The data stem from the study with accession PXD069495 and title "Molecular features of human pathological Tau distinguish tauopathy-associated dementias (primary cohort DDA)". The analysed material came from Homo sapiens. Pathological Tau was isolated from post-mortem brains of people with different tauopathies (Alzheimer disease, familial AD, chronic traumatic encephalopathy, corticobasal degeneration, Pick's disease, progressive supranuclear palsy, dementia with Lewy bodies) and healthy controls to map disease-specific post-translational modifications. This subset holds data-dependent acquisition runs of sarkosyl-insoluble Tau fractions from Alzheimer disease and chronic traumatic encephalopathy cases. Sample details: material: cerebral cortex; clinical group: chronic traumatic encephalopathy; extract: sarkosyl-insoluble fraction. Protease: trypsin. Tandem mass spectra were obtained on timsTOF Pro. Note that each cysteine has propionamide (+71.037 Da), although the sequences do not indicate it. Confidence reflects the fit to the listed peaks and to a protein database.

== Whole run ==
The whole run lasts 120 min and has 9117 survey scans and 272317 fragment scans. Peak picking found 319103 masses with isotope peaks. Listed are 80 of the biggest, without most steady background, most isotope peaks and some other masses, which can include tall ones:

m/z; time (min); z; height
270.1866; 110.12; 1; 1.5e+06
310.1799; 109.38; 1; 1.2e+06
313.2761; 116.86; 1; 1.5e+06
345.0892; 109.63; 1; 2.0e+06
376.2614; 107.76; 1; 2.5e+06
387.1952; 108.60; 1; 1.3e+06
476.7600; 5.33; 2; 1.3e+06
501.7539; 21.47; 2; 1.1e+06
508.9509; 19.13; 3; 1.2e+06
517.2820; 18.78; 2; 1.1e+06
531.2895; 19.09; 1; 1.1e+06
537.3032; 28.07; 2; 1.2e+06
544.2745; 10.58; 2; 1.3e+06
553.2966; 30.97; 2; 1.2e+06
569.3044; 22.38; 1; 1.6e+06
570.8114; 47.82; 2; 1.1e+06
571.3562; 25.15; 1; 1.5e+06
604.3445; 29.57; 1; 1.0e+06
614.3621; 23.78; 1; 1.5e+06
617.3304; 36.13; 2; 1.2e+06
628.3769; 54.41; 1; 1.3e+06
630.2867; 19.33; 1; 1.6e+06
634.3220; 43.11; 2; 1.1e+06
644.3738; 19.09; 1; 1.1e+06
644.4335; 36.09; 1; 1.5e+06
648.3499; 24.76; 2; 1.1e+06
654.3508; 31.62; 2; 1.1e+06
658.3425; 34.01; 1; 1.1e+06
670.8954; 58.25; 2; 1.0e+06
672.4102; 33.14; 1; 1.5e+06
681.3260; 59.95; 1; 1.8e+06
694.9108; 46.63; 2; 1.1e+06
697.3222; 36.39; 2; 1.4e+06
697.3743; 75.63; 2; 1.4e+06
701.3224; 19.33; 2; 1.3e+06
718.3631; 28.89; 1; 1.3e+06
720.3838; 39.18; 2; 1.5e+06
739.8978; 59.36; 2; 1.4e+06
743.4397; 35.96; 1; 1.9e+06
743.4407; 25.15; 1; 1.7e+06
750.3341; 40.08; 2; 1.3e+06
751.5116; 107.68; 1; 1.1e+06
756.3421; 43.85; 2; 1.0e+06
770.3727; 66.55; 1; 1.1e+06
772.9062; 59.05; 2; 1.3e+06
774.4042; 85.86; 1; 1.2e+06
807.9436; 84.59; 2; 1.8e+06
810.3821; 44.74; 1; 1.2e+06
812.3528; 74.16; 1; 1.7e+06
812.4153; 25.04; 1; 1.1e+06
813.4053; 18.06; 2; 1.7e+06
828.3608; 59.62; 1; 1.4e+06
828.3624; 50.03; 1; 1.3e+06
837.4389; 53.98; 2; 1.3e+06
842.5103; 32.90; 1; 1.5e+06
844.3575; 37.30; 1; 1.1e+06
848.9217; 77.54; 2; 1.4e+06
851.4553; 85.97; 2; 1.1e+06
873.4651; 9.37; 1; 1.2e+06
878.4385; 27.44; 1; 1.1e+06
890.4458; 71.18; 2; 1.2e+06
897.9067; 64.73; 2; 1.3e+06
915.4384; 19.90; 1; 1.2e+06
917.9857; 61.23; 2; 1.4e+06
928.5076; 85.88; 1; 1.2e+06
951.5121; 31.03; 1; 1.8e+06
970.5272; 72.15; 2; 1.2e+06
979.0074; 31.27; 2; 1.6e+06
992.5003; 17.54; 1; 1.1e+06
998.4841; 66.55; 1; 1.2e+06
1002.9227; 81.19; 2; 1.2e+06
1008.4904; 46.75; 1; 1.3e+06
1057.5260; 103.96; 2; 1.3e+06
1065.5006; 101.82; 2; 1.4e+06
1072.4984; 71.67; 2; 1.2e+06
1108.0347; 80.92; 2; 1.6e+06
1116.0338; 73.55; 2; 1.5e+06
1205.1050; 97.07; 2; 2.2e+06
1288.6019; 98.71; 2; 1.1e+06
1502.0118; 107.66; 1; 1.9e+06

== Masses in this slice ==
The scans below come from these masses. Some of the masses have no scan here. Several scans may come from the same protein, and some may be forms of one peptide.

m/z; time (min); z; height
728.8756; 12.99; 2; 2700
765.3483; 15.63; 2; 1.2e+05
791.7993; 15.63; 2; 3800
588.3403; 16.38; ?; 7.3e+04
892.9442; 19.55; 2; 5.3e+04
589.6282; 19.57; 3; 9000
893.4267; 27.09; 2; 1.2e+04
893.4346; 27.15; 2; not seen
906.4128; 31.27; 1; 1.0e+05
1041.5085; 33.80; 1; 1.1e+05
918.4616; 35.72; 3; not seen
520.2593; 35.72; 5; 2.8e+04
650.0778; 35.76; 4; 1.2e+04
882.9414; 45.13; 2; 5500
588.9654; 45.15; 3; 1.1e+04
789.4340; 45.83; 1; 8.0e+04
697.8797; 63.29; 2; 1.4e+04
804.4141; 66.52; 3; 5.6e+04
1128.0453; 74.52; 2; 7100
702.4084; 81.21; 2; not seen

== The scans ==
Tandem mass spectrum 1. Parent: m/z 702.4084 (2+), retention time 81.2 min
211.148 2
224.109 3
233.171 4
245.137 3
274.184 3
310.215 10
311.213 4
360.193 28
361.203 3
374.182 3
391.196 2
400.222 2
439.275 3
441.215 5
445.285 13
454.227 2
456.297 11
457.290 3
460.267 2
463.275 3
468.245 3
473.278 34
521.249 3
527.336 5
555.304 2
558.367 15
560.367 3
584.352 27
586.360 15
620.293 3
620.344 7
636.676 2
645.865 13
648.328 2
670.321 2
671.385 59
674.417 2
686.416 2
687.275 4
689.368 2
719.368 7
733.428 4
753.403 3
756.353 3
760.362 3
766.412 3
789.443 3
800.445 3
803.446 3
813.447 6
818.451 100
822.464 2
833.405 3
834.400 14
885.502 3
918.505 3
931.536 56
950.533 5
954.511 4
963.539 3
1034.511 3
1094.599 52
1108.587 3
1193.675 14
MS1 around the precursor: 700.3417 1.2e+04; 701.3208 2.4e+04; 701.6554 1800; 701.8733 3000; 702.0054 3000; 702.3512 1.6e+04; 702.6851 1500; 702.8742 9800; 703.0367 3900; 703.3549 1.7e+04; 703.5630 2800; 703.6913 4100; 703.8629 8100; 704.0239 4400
Top candidate: LPVYIFSGAPLAR (prob. 99%)
Protein: SLIT and NTRK-like protein 4 (SLITRK4, Q8IW52)
Annotation:
mz,ion
456.297,y4
527.336,y5
584.352,y6
671.385,y7
818.451,y8
931.536,y9
1094.599,y10
1193.675,y11
645.865,y12^2
310.215,b3
473.278,b4
586.360,b5
733.428,b6
800.445,y8-18
558.367,a5
360.193,int PVY
620.344,int PVYIF

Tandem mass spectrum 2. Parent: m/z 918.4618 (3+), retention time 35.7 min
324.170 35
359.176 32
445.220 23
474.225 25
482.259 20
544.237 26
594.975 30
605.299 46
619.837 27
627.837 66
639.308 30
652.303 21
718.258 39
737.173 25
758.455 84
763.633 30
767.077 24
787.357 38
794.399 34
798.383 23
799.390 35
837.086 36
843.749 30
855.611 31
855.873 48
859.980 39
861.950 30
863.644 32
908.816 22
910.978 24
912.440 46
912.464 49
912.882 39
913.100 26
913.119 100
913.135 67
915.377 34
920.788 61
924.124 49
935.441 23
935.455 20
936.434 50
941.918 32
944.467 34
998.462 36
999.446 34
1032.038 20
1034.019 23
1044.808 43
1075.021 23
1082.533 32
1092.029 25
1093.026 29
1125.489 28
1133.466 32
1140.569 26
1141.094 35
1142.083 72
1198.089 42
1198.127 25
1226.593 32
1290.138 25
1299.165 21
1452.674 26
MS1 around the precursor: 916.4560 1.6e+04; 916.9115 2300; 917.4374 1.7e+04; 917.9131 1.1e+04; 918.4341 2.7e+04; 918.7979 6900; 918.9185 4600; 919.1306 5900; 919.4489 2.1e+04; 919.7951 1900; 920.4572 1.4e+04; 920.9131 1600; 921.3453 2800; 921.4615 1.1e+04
Top candidate: GVAMNPVEHP[Oxidation]FGGGNHQHIGKPSTIR (prob. 25%); else GVAMNPVEHPFGGGNH[Oxidation]QHIGKPSTIR (prob. 5%); else GVAMNPVEHPFGGGNHQH[Oxidation]IGKPSTIR (prob. 5%); else another sequence or form (prob. 65%)
Positional isomers that this scan does not fully resolve.
Protein: Large ribosomal subunit protein uL2 (RPL8, P62917), if the peptide is right
Annotation, taking the likeliest candidate:
mz,ion
758.455,y7
1141.094,y21^2
1198.089,y22^2
1299.165,y24^2
359.176,b4
798.383,b8
935.441,b9
941.918,b18^2
998.462,b19^2
1290.138,b25^2
1034.019,y19-18^2
652.303,b7-17
912.464,parent-18^3

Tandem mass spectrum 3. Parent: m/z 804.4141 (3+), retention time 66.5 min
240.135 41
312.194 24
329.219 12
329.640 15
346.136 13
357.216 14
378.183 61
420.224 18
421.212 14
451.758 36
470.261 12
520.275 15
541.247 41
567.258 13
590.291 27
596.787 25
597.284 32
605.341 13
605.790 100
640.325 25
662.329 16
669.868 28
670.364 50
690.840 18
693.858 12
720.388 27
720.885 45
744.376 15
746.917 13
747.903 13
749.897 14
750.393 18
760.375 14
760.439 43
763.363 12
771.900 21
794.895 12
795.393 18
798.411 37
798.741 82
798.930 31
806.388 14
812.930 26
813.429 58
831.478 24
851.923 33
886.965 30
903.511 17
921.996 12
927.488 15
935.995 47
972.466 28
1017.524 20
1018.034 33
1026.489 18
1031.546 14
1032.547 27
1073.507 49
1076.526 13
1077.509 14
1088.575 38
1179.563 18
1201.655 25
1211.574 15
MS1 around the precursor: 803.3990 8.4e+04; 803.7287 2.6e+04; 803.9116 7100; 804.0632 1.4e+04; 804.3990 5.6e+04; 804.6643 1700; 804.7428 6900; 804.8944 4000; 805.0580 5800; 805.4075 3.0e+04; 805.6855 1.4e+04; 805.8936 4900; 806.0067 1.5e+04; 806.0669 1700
Top candidate: RTELFIAAEGIHTGQFVYCGK (prob. 99%)
Protein: Large ribosomal subunit protein uL2 (RPL8, P62917)
Annotation:
mz,ion
378.183,y3
541.247,y4
640.325,y5
972.466,y8
1073.507,y9
605.790,y10^2
662.329,y11^2
690.840,y12^2
760.439,b6
831.478,b7
451.758,b8^2
1031.546,b9
1088.575,b10
1201.655,b11
669.868,b12^2
720.388,b13^2
812.930,b15^2
935.995,b17^2
1017.524,b18^2
596.787,y10-18^2
597.284,y10-17^2
927.488,b17-17^2
798.411,parent-18^3
798.741,parent-17^3
720.885,b13^2 M+1
1018.034,b18^2 M+1

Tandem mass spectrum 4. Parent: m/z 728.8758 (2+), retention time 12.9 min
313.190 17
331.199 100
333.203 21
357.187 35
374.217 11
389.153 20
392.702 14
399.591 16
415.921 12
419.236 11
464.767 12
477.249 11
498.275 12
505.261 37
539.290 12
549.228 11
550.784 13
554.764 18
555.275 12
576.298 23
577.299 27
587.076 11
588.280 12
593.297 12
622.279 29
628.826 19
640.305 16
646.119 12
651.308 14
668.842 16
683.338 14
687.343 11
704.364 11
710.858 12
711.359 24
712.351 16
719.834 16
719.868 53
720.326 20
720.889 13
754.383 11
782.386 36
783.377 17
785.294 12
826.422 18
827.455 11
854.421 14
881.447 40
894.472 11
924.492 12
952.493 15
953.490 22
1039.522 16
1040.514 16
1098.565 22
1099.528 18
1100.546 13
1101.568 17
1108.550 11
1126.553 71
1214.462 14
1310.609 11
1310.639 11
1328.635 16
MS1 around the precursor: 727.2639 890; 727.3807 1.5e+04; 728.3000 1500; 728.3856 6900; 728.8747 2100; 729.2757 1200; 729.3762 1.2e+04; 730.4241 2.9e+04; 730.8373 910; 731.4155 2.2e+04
Top candidate: AERPGEAAVASSPSK (prob. 99%)
Protein: Myristoylated alanine-rich C-kinase substrate (MARCKS, P29966)
Annotation:
mz,ion
331.199,y3
505.261,y5
576.298,y6
1100.546,y12
550.784,y12^2
628.826,y13^2
357.187,b3
640.305,b6
782.386,b8
881.447,b9
952.493,b10
1039.522,b11
1126.553,b12
1310.639,b14
313.190,y3-18
1108.550,b12-18
554.764,b12-18^2
555.275,b12-17^2
754.383,a8
924.492,a10
719.868,parent-18^2

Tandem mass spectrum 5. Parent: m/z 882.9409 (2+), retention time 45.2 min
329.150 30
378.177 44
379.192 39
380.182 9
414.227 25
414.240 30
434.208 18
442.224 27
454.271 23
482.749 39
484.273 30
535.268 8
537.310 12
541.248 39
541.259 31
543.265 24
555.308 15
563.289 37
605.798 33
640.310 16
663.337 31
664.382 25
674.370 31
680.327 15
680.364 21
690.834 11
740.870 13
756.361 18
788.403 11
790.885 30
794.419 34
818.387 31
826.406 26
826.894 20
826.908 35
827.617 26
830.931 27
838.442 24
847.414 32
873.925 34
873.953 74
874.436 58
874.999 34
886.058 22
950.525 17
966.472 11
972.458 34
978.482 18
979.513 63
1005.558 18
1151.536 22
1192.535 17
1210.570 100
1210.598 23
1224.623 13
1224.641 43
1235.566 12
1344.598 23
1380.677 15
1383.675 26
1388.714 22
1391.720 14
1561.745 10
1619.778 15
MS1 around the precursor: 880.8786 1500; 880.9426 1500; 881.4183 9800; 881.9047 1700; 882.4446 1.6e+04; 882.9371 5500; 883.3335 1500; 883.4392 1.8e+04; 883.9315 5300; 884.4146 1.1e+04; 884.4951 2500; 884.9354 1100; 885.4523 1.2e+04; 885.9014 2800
Compared with scan 3, the neutral mass is about 646.35 Da lighter. Recurring here: scan 3's y3, y4, y5, y8, y10^2 and y12^2. Shifted by that mass: that scan's b10 to 442.224 (b5 here), b11 to 555.308 (b6 here).
Top candidate: IAAEGIHTGQFVYCGK (prob. 99%)
Protein: Large ribosomal subunit protein uL2 (RPL8, P62917)
Annotation:
mz,ion
378.177,y3
541.248,y4
640.310,y5
972.458,y8
1210.570,y10
605.798,y10^2
1380.677,y12
690.834,y12^2
790.885,y14^2
826.406,y15^2
442.224,b5
555.308,b6
978.482,b10
563.289,b11^2
1224.641,b12
1561.745,b14
1192.535,y10-18
537.310,b6-18
674.370,b7-18
873.925,parent-18^2
874.436,parent-17^2
826.908,y15^2 M+1

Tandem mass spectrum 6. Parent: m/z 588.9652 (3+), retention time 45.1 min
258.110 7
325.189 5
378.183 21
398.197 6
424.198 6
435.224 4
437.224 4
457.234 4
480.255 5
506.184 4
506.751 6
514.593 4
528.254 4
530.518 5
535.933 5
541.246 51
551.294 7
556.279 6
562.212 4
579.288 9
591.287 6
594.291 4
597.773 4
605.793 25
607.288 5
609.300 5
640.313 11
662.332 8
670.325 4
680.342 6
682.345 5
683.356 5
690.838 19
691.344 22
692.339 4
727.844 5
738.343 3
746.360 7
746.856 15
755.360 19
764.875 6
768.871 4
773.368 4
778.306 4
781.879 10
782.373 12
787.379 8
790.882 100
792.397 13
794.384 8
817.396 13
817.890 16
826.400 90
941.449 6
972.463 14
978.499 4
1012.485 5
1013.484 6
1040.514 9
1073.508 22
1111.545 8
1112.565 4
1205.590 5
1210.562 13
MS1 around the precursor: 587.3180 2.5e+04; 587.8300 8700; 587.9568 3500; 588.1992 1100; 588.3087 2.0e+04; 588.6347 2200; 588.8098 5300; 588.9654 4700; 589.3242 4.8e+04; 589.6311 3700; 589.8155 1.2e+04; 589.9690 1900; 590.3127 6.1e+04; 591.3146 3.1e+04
The same neutral mass as scan 5, at another charge and at about the same time. Recurring here: scan 5's y4, y5, y8, y10, y10^2, y12^2, y14^2 and y15^2.
Top candidate: IAAEGIHTGQFVYCGK (prob. 99%)
Protein: Large ribosomal subunit protein uL2 (RPL8, P62917)
Annotation:
mz,ion
378.183,y3
541.246,y4
640.313,y5
787.379,y6
972.463,y8
1073.508,y9
1210.562,y10
605.793,y10^2
662.332,y11^2
690.838,y12^2
755.360,y13^2
790.882,y14^2
826.400,y15^2
978.499,b10
528.254,y9-18^2
746.360,y13-18^2
746.856,y13-17^2
781.879,y14-18^2
782.373,y14-17^2
817.396,y15-18^2
817.890,y15-17^2
258.110,int AEG
424.198,int HTGQ
691.344,y12^2 M+1

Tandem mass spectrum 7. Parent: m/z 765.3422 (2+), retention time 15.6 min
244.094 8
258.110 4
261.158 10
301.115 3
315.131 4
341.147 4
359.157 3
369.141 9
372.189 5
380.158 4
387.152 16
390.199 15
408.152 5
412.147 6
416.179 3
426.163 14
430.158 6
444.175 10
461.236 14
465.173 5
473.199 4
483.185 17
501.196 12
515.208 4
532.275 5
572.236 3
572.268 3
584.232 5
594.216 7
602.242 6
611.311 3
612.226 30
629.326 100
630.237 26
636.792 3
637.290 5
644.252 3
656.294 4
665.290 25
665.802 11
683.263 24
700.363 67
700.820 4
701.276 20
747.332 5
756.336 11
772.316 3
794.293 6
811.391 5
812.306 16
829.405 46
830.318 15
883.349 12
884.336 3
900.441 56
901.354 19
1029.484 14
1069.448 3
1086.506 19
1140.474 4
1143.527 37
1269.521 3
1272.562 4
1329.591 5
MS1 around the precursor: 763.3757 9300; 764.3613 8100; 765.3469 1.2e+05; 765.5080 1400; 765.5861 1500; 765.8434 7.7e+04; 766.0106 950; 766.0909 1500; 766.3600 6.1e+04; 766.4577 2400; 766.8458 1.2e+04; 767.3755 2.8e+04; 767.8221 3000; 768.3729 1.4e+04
Top candidate: EAGEGGEAEAPAAEGGK (prob. 99%)
Protein: Myristoylated alanine-rich C-kinase substrate (MARCKS, P29966)
Annotation:
mz,ion
261.158,y3
390.199,y4
461.236,y5
532.275,y6
629.326,y7
700.363,y8
829.405,y9
900.441,y10
1029.484,y11
1086.506,y12
1143.527,y13
572.268,y13^2
1272.562,y14
636.792,y14^2
1329.591,y15
700.820,y16^2
258.110,b3
387.152,b4
444.175,b5
501.196,b6
630.237,b7
701.276,b8
830.318,b9
901.354,b10
1069.448,b12
1140.474,b13
1269.521,b14
372.189,y4-18
611.311,y7-18
811.391,y9-18
656.294,y15-18^2
369.141,b4-18
426.163,b5-18
483.185,b6-18
612.226,b7-18
683.263,b8-18
812.306,b9-18
883.349,b10-18
359.157,a4
416.179,a5
473.199,a6
602.242,a7
756.336,parent-18^2
244.094,int GEG
301.115,int GEGG
315.131,int AGEG

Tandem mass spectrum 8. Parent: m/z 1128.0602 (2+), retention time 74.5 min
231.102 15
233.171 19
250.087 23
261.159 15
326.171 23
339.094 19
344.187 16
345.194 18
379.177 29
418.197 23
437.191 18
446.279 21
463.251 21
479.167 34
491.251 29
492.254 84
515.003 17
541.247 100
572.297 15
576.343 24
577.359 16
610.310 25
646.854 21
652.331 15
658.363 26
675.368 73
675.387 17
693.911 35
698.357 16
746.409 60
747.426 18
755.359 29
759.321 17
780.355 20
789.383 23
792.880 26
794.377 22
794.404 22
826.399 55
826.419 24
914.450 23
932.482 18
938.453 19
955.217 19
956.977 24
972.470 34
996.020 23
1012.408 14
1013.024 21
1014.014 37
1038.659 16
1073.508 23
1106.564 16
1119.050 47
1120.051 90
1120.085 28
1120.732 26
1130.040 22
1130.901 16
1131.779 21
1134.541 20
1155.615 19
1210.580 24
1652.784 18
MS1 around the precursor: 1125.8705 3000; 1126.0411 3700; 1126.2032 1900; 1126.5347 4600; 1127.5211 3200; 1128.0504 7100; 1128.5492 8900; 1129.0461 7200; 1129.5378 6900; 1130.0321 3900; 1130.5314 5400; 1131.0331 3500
Against scan 3, the neutral mass is about 156.11 Da lighter. The peaks in common include scan 3's y4, y8 and y9. Moved by the same mass: that scan's b7 to 675.368 (b6 here), b10 to 932.482 (b9 here).
Top candidate: TELFIAAEGIHTGQFVYCGK (prob. 99%)
Protein: Large ribosomal subunit protein uL2 (RPL8, P62917)
Annotation:
mz,ion
541.247,y4
972.470,y8
1073.508,y9
1210.580,y10
755.359,y13^2
826.399,y15^2
1013.024,y18^2
231.102,b2
344.187,b3
491.251,b4
675.368,b6
746.409,b7
932.482,b9
326.171,b3-18
914.450,b9-18
1119.050,parent-18^2
437.191,int VYC

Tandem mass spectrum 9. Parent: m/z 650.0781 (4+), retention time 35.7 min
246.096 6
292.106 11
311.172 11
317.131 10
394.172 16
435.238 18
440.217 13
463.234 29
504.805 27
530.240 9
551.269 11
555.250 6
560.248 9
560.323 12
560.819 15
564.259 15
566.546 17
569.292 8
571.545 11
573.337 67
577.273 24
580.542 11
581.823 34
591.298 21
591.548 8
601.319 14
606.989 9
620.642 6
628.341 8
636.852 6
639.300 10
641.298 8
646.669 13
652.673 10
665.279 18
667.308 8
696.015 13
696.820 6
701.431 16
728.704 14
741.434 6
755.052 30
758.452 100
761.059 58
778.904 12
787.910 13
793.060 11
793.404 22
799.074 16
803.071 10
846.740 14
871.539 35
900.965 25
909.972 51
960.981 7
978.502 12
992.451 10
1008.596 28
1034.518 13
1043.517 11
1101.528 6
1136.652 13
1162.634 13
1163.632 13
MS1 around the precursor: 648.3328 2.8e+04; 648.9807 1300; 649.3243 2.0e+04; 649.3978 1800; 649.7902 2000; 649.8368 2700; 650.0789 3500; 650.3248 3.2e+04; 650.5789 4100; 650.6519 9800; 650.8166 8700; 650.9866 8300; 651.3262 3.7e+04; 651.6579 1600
Top candidate: AMNPVEHPFGGGNH[Oxidation]QHIGKPSTIR (prob. 80%); else AMNPVEHP[Oxidation]FGGGNHQHIGKPSTIR (prob. 20%)
Positional isomers that this scan does not fully resolve.
Protein: Large ribosomal subunit protein uL2 (RPL8, P62917)
Annotation, taking the likeliest candidate:
mz,ion
573.337,y5
701.431,y6
758.452,y7
871.539,y8
1008.596,y9
504.805,y9^2
1136.652,y10
787.910,y15^2
909.972,y17^2
606.989,y17^3
978.502,y18^2
652.673,y18^3
728.704,y20^3
761.059,y21^3
799.074,y22^3
317.131,b3
741.434,y7-17
560.323,y10-17^2
636.852,y11-17^2
778.904,y15-18^2
900.965,y17-18^2
1034.518,y19-17^2
311.172,int NPV
440.217,int NPVE
463.234,int PVEH
530.240,int PFGGGN

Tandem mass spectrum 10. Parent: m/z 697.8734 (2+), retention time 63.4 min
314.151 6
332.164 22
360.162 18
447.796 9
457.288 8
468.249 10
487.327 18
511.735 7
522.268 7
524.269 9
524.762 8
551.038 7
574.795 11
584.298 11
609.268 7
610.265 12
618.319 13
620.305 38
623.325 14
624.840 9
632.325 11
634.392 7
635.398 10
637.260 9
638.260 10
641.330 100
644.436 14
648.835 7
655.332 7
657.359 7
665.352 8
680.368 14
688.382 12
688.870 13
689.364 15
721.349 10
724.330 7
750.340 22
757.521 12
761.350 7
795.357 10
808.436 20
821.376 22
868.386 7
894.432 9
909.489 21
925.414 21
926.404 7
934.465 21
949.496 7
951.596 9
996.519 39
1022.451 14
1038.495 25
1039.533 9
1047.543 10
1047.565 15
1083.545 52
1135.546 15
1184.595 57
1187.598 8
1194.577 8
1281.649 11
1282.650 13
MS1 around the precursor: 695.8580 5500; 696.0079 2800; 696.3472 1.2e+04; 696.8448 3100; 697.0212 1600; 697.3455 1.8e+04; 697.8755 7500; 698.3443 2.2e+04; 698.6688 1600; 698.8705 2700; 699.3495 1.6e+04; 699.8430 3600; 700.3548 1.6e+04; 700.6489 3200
Top candidate: LPTSSTCFNLLK (prob. 99%)
Protein: Ubiquitin-protein ligase E3B (UBE3B, Q7Z3V4)
Annotation:
mz,ion
487.327,y4
634.392,y5
808.436,y6
909.489,y7
996.519,y8
1083.545,y9
1184.595,y10
1281.649,y11
641.330,y11^2
761.350,b7
1022.451,b9
1135.546,b10
632.325,y11-18^2
468.249,b5-18
688.870,parent-18^2
689.364,parent-17^2
1282.650,y11 M+1

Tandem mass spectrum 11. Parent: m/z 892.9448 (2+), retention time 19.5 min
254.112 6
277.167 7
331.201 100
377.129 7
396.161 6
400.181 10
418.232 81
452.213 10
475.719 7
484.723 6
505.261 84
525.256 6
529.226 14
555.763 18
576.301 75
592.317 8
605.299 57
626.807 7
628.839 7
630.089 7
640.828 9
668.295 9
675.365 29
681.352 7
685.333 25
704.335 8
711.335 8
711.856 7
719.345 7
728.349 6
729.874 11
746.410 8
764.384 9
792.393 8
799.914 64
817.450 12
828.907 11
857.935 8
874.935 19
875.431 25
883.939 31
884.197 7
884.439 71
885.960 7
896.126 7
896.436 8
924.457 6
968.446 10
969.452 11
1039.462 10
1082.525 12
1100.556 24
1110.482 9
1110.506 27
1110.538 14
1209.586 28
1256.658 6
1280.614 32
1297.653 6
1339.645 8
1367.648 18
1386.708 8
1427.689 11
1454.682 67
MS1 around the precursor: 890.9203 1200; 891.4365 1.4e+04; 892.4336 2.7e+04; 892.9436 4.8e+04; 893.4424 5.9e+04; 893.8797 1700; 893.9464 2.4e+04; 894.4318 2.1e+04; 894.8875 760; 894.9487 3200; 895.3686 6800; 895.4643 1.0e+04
Relative to scan 4, the neutral mass is about 328.14 Da heavier. Shared peaks include that scan's y3, y5, y6, y12 and y13^2. Shifted by that mass: that scan's b3 to 685.333 (b7 here), b6 to 968.446 (b10 here), b8 to 1110.506 (b12 here), b9 to 1209.586 (b13 here), b10 to 1280.614 (b14 here).
Top candidate: GEAAAERPGEAAVASSPSK (prob. 99%)
Protein: Myristoylated alanine-rich C-kinase substrate (MARCKS, P29966)
Annotation:
mz,ion
331.201,y3
418.232,y4
505.261,y5
576.301,y6
675.365,y7
746.410,y8
817.450,y9
1100.556,y12
1256.658,y13
628.839,y13^2
764.384,y16^2
799.914,y17^2
400.181,b5
529.226,b6
685.333,b7
968.446,b10
484.723,b10^2
1039.462,b11
1110.506,b12
555.763,b12^2
1209.586,b13
605.299,b13^2
1280.614,b14
640.828,b14^2
1367.648,b15
1454.682,b16
668.295,b7-17
475.719,b10-18^2
719.345,b16-17^2
1082.525,a12
883.939,parent-18^2
884.439,parent-17^2
969.452,b10 M+1

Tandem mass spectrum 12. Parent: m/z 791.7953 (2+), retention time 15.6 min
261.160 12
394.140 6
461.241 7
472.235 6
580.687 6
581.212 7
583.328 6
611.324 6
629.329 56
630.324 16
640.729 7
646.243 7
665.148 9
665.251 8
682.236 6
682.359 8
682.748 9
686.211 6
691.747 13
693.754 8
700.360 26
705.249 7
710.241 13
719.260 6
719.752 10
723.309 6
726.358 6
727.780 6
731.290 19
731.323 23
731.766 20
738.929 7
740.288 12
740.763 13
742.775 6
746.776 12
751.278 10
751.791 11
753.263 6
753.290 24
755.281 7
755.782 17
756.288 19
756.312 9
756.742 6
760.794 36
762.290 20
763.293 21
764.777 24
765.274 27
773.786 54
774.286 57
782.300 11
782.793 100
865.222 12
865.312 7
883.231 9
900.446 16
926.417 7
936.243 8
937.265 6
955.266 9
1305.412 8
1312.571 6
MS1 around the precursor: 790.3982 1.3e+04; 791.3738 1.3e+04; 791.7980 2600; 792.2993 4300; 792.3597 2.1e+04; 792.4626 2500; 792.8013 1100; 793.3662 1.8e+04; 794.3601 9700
Top candidate: EAGEGGEAEAPAAEGGK and an iron(III) ion in place of three protons (+52.911 Da), position not fixed by the fragments (prob. 40%); else another sequence or form (prob. 60%)
Protein: Myristoylated alanine-rich C-kinase substrate (MARCKS, P29966), if the peptide is right
Annotation:
mz,ion
261.160,y3
461.241,y5
629.329,y7
700.360,y8
900.446,y10
883.231,b9
611.324,y7-18
682.359,y8-18
1312.571,y15-17
665.148,b7-18
865.222,b9-18
936.243,b10-18
782.793,parent-18^2

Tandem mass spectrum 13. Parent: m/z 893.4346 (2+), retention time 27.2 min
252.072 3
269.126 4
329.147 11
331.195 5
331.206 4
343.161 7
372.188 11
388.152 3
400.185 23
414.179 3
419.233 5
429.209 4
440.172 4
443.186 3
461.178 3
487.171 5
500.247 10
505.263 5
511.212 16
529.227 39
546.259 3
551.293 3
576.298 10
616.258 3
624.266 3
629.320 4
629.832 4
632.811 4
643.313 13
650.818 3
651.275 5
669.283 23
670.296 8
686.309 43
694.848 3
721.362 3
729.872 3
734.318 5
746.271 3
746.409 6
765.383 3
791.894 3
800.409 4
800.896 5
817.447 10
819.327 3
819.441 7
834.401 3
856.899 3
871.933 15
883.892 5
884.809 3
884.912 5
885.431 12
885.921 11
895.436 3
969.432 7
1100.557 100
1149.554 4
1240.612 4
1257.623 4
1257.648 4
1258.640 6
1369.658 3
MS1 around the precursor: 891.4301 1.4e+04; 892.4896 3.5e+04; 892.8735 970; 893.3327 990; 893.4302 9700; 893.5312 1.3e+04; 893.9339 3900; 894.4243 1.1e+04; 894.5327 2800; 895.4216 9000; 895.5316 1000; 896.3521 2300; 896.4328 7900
Against scan 11, the neutral mass is about 0.98 Da heavier. Shared peaks include that scan's b5, b6, y3, y5, y6, y8, y9 and y12. Moved by the same mass, divided by the ion's charge: that scan's b7 to 686.309, b10 to 969.432, y13 to 1257.648, y13^2 to 629.320, y17^2 to 800.409.
Top candidate: GEAAAER[Deamidated]PGEAAVASSPSK (prob. 90%)
Protein: Myristoylated alanine-rich C-kinase substrate (MARCKS, P29966)
Annotation:
mz,ion
331.195,y3
505.263,y5
576.298,y6
746.409,y8
817.447,y9
1100.557,y12
1257.648,y13
629.320,y13^2
800.409,y17^2
329.147,b4
400.185,b5
529.227,b6
686.309,b7
969.432,b10
1240.612,y13-17
1369.658,y14-17
791.894,y17-17^2
511.212,b6-18
669.283,b7-17
372.188,a5
884.912,parent-17^2
343.161,int EAAA
429.209,int AAER[Deamidated]

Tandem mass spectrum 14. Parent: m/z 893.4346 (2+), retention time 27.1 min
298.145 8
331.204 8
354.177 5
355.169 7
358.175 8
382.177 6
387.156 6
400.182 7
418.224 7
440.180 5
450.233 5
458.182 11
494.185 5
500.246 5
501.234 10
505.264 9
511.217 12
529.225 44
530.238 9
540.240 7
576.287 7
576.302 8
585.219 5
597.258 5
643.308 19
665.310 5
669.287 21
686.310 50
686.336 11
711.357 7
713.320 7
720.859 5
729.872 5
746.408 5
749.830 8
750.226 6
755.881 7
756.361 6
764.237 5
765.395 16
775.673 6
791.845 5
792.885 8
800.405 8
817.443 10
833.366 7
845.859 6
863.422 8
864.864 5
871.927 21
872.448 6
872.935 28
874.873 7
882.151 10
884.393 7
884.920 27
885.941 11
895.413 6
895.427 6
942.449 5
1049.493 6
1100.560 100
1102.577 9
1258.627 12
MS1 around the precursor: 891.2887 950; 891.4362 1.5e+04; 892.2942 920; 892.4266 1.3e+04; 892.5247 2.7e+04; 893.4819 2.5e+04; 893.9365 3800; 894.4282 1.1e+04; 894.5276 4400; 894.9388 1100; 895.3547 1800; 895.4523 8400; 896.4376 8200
Same precursor as scan 13 and at about the same time. The peaks in common include scan 13's b7, y3, y5, y6, y8, y9, y12 and y17^2.
Top candidate: GEAAAER[Deamidated]PGEAAVASSPSK (prob. 90%)
Protein: Myristoylated alanine-rich C-kinase substrate (MARCKS, P29966)
Annotation:
mz,ion
331.204,y3
418.224,y4
505.264,y5
576.302,y6
746.408,y8
817.443,y9
1100.560,y12
800.405,y17^2
400.182,b5
529.225,b6
686.310,b7
720.859,y15-17^2
755.881,y16-18^2
756.361,y16-17^2
382.177,b5-18
511.217,b6-18
669.287,b7-17
501.234,a6
884.920,parent-17^2
358.175,int AER[Deamidated]

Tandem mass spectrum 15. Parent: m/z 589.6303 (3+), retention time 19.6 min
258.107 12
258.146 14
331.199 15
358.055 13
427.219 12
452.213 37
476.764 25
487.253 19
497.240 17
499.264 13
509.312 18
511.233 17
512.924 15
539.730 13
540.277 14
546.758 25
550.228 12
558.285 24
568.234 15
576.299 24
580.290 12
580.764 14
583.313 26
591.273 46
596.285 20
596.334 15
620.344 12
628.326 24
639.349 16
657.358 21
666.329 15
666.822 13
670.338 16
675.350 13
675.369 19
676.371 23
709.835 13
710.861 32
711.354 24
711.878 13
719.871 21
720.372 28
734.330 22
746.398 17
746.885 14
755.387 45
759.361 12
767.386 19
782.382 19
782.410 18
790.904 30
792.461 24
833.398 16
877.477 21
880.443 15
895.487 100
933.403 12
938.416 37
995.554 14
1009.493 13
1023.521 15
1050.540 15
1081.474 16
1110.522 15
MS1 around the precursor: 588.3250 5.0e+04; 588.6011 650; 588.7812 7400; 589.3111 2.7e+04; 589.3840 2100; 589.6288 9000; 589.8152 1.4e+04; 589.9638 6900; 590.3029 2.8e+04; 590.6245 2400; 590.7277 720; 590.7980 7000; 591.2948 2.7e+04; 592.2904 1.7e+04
Top candidate: GEAAAERPGE[Dehydrated]AAVASSPSK (prob. 20%); else GEAAAE[Dehydrated]RPGEAAVASSPSK (prob. 15%); else another sequence or form (prob. 65%)
Positional isomers that this scan does not fully resolve.
Protein: Myristoylated alanine-rich C-kinase substrate (MARCKS, P29966), if the peptide is right
Annotation, taking the likeliest candidate:
mz,ion
331.199,y3
576.299,y6
675.369,y7
746.398,y8
719.871,y15^2
755.387,y16^2
790.904,y17^2
258.107,b3
782.382,b8
511.233,b11^2
546.758,b12^2
596.285,b13^2
487.253,y5-18
558.285,y6-18
657.358,y7-18
675.350,y14-18^2
710.861,y15-18^2
711.354,y15-17^2
746.885,y16-17^2
933.403,b10-17
666.329,b15-18^2
666.822,b15-17^2
709.835,b16-18^2
258.146,int VAS
720.372,y15^2 M+1

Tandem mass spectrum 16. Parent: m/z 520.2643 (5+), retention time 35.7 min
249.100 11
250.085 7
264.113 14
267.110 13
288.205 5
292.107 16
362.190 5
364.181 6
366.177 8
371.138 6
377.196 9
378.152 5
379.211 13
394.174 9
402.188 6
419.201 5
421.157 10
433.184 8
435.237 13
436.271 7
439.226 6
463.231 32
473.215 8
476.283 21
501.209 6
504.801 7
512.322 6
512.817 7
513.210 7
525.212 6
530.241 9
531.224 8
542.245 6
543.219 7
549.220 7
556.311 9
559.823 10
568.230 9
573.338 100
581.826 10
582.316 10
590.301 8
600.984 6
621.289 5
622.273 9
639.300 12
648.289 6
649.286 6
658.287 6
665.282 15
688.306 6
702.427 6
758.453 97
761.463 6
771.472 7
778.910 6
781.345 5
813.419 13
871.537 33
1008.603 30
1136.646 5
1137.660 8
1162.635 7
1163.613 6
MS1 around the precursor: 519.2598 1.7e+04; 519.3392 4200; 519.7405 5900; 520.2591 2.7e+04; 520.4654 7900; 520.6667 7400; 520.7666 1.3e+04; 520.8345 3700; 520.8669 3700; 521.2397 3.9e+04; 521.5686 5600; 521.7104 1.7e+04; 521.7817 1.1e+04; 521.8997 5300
Top candidate: AM[Oxidation]NPVEHPFGGGNHQHIGKPSTIR (prob. 70%); else AMNP[Oxidation]VEHPFGGGNHQHIGKPSTIR (prob. 15%); else another sequence or form (prob. 15%)
Positional isomers that this scan does not fully resolve.
Protein: Large ribosomal subunit protein uL2 (RPL8, P62917)
Annotation, taking the likeliest candidate:
mz,ion
288.205,y2
476.283,y4
573.338,y5
758.453,y7
871.537,y8
436.271,y8^2
1008.603,y9
504.801,y9^2
1136.646,y10
658.287,b6
556.311,y5-17
559.823,y10-18^2
366.177,b4-64
249.100,int EH-18
267.110,int EH
379.211,int QHI
463.231,int PVEH

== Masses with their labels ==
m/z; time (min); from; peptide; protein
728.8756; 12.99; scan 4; AERPGEAAVASSPSK; MARCKS
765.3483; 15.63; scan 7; EAGEGGEAEAPAAEGGK; MARCKS
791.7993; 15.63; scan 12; EAGEGGEAEAPAAEGGK, carrying an iron(III) ion in place of three protons (+52.911 Da) at an undetermined site (only a guess); MARCKS, if the peptide is right
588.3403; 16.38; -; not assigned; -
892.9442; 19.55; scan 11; GEAAAERPGEAAVASSPSK; MARCKS
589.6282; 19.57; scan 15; GEAAAERPGE[Dehydrated]AAVASSPSK (only a guess); MARCKS, if the peptide is right
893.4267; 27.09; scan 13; GEAAAER[Deamidated]PGEAAVASSPSK; MARCKS
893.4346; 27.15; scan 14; GEAAAER[Deamidated]PGEAAVASSPSK; MARCKS
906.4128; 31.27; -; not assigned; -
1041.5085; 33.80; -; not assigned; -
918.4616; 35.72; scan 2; GVAMNPVEHP[Oxidation]FGGGNHQHIGKPSTIR (only a guess); RPL8, if the peptide is right
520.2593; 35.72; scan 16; AM[Oxidation]NPVEHPFGGGNHQHIGKPSTIR (site uncertain); RPL8
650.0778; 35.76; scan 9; AMNPVEHPFGGGNH[Oxidation]QHIGKPSTIR (site uncertain); RPL8
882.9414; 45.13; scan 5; IAAEGIHTGQFVYCGK; RPL8
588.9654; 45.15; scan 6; IAAEGIHTGQFVYCGK; RPL8
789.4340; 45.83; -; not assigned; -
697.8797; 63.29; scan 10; LPTSSTCFNLLK; UBE3B
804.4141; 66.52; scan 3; RTELFIAAEGIHTGQFVYCGK; RPL8
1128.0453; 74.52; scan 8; TELFIAAEGIHTGQFVYCGK; RPL8
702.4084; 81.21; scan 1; LPVYIFSGAPLAR; SLITRK4

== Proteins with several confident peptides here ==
- Scans 3, 5, 6, 8, 9 and 16: 4 peptides of Large ribosomal subunit protein uL2 (RPL8, P62917). These scans cover residues 72-92 and 203-226 of its 257 residues. Scan 2 may belong here too.
- Scans 4, 7, 11, 13 and 14: 3 peptides of Myristoylated alanine-rich C-kinase substrate (MARCKS, P29966). These scans cover residues 12-30 and 177-193 of its 332 residues. Scans 12 and 15 may belong here too.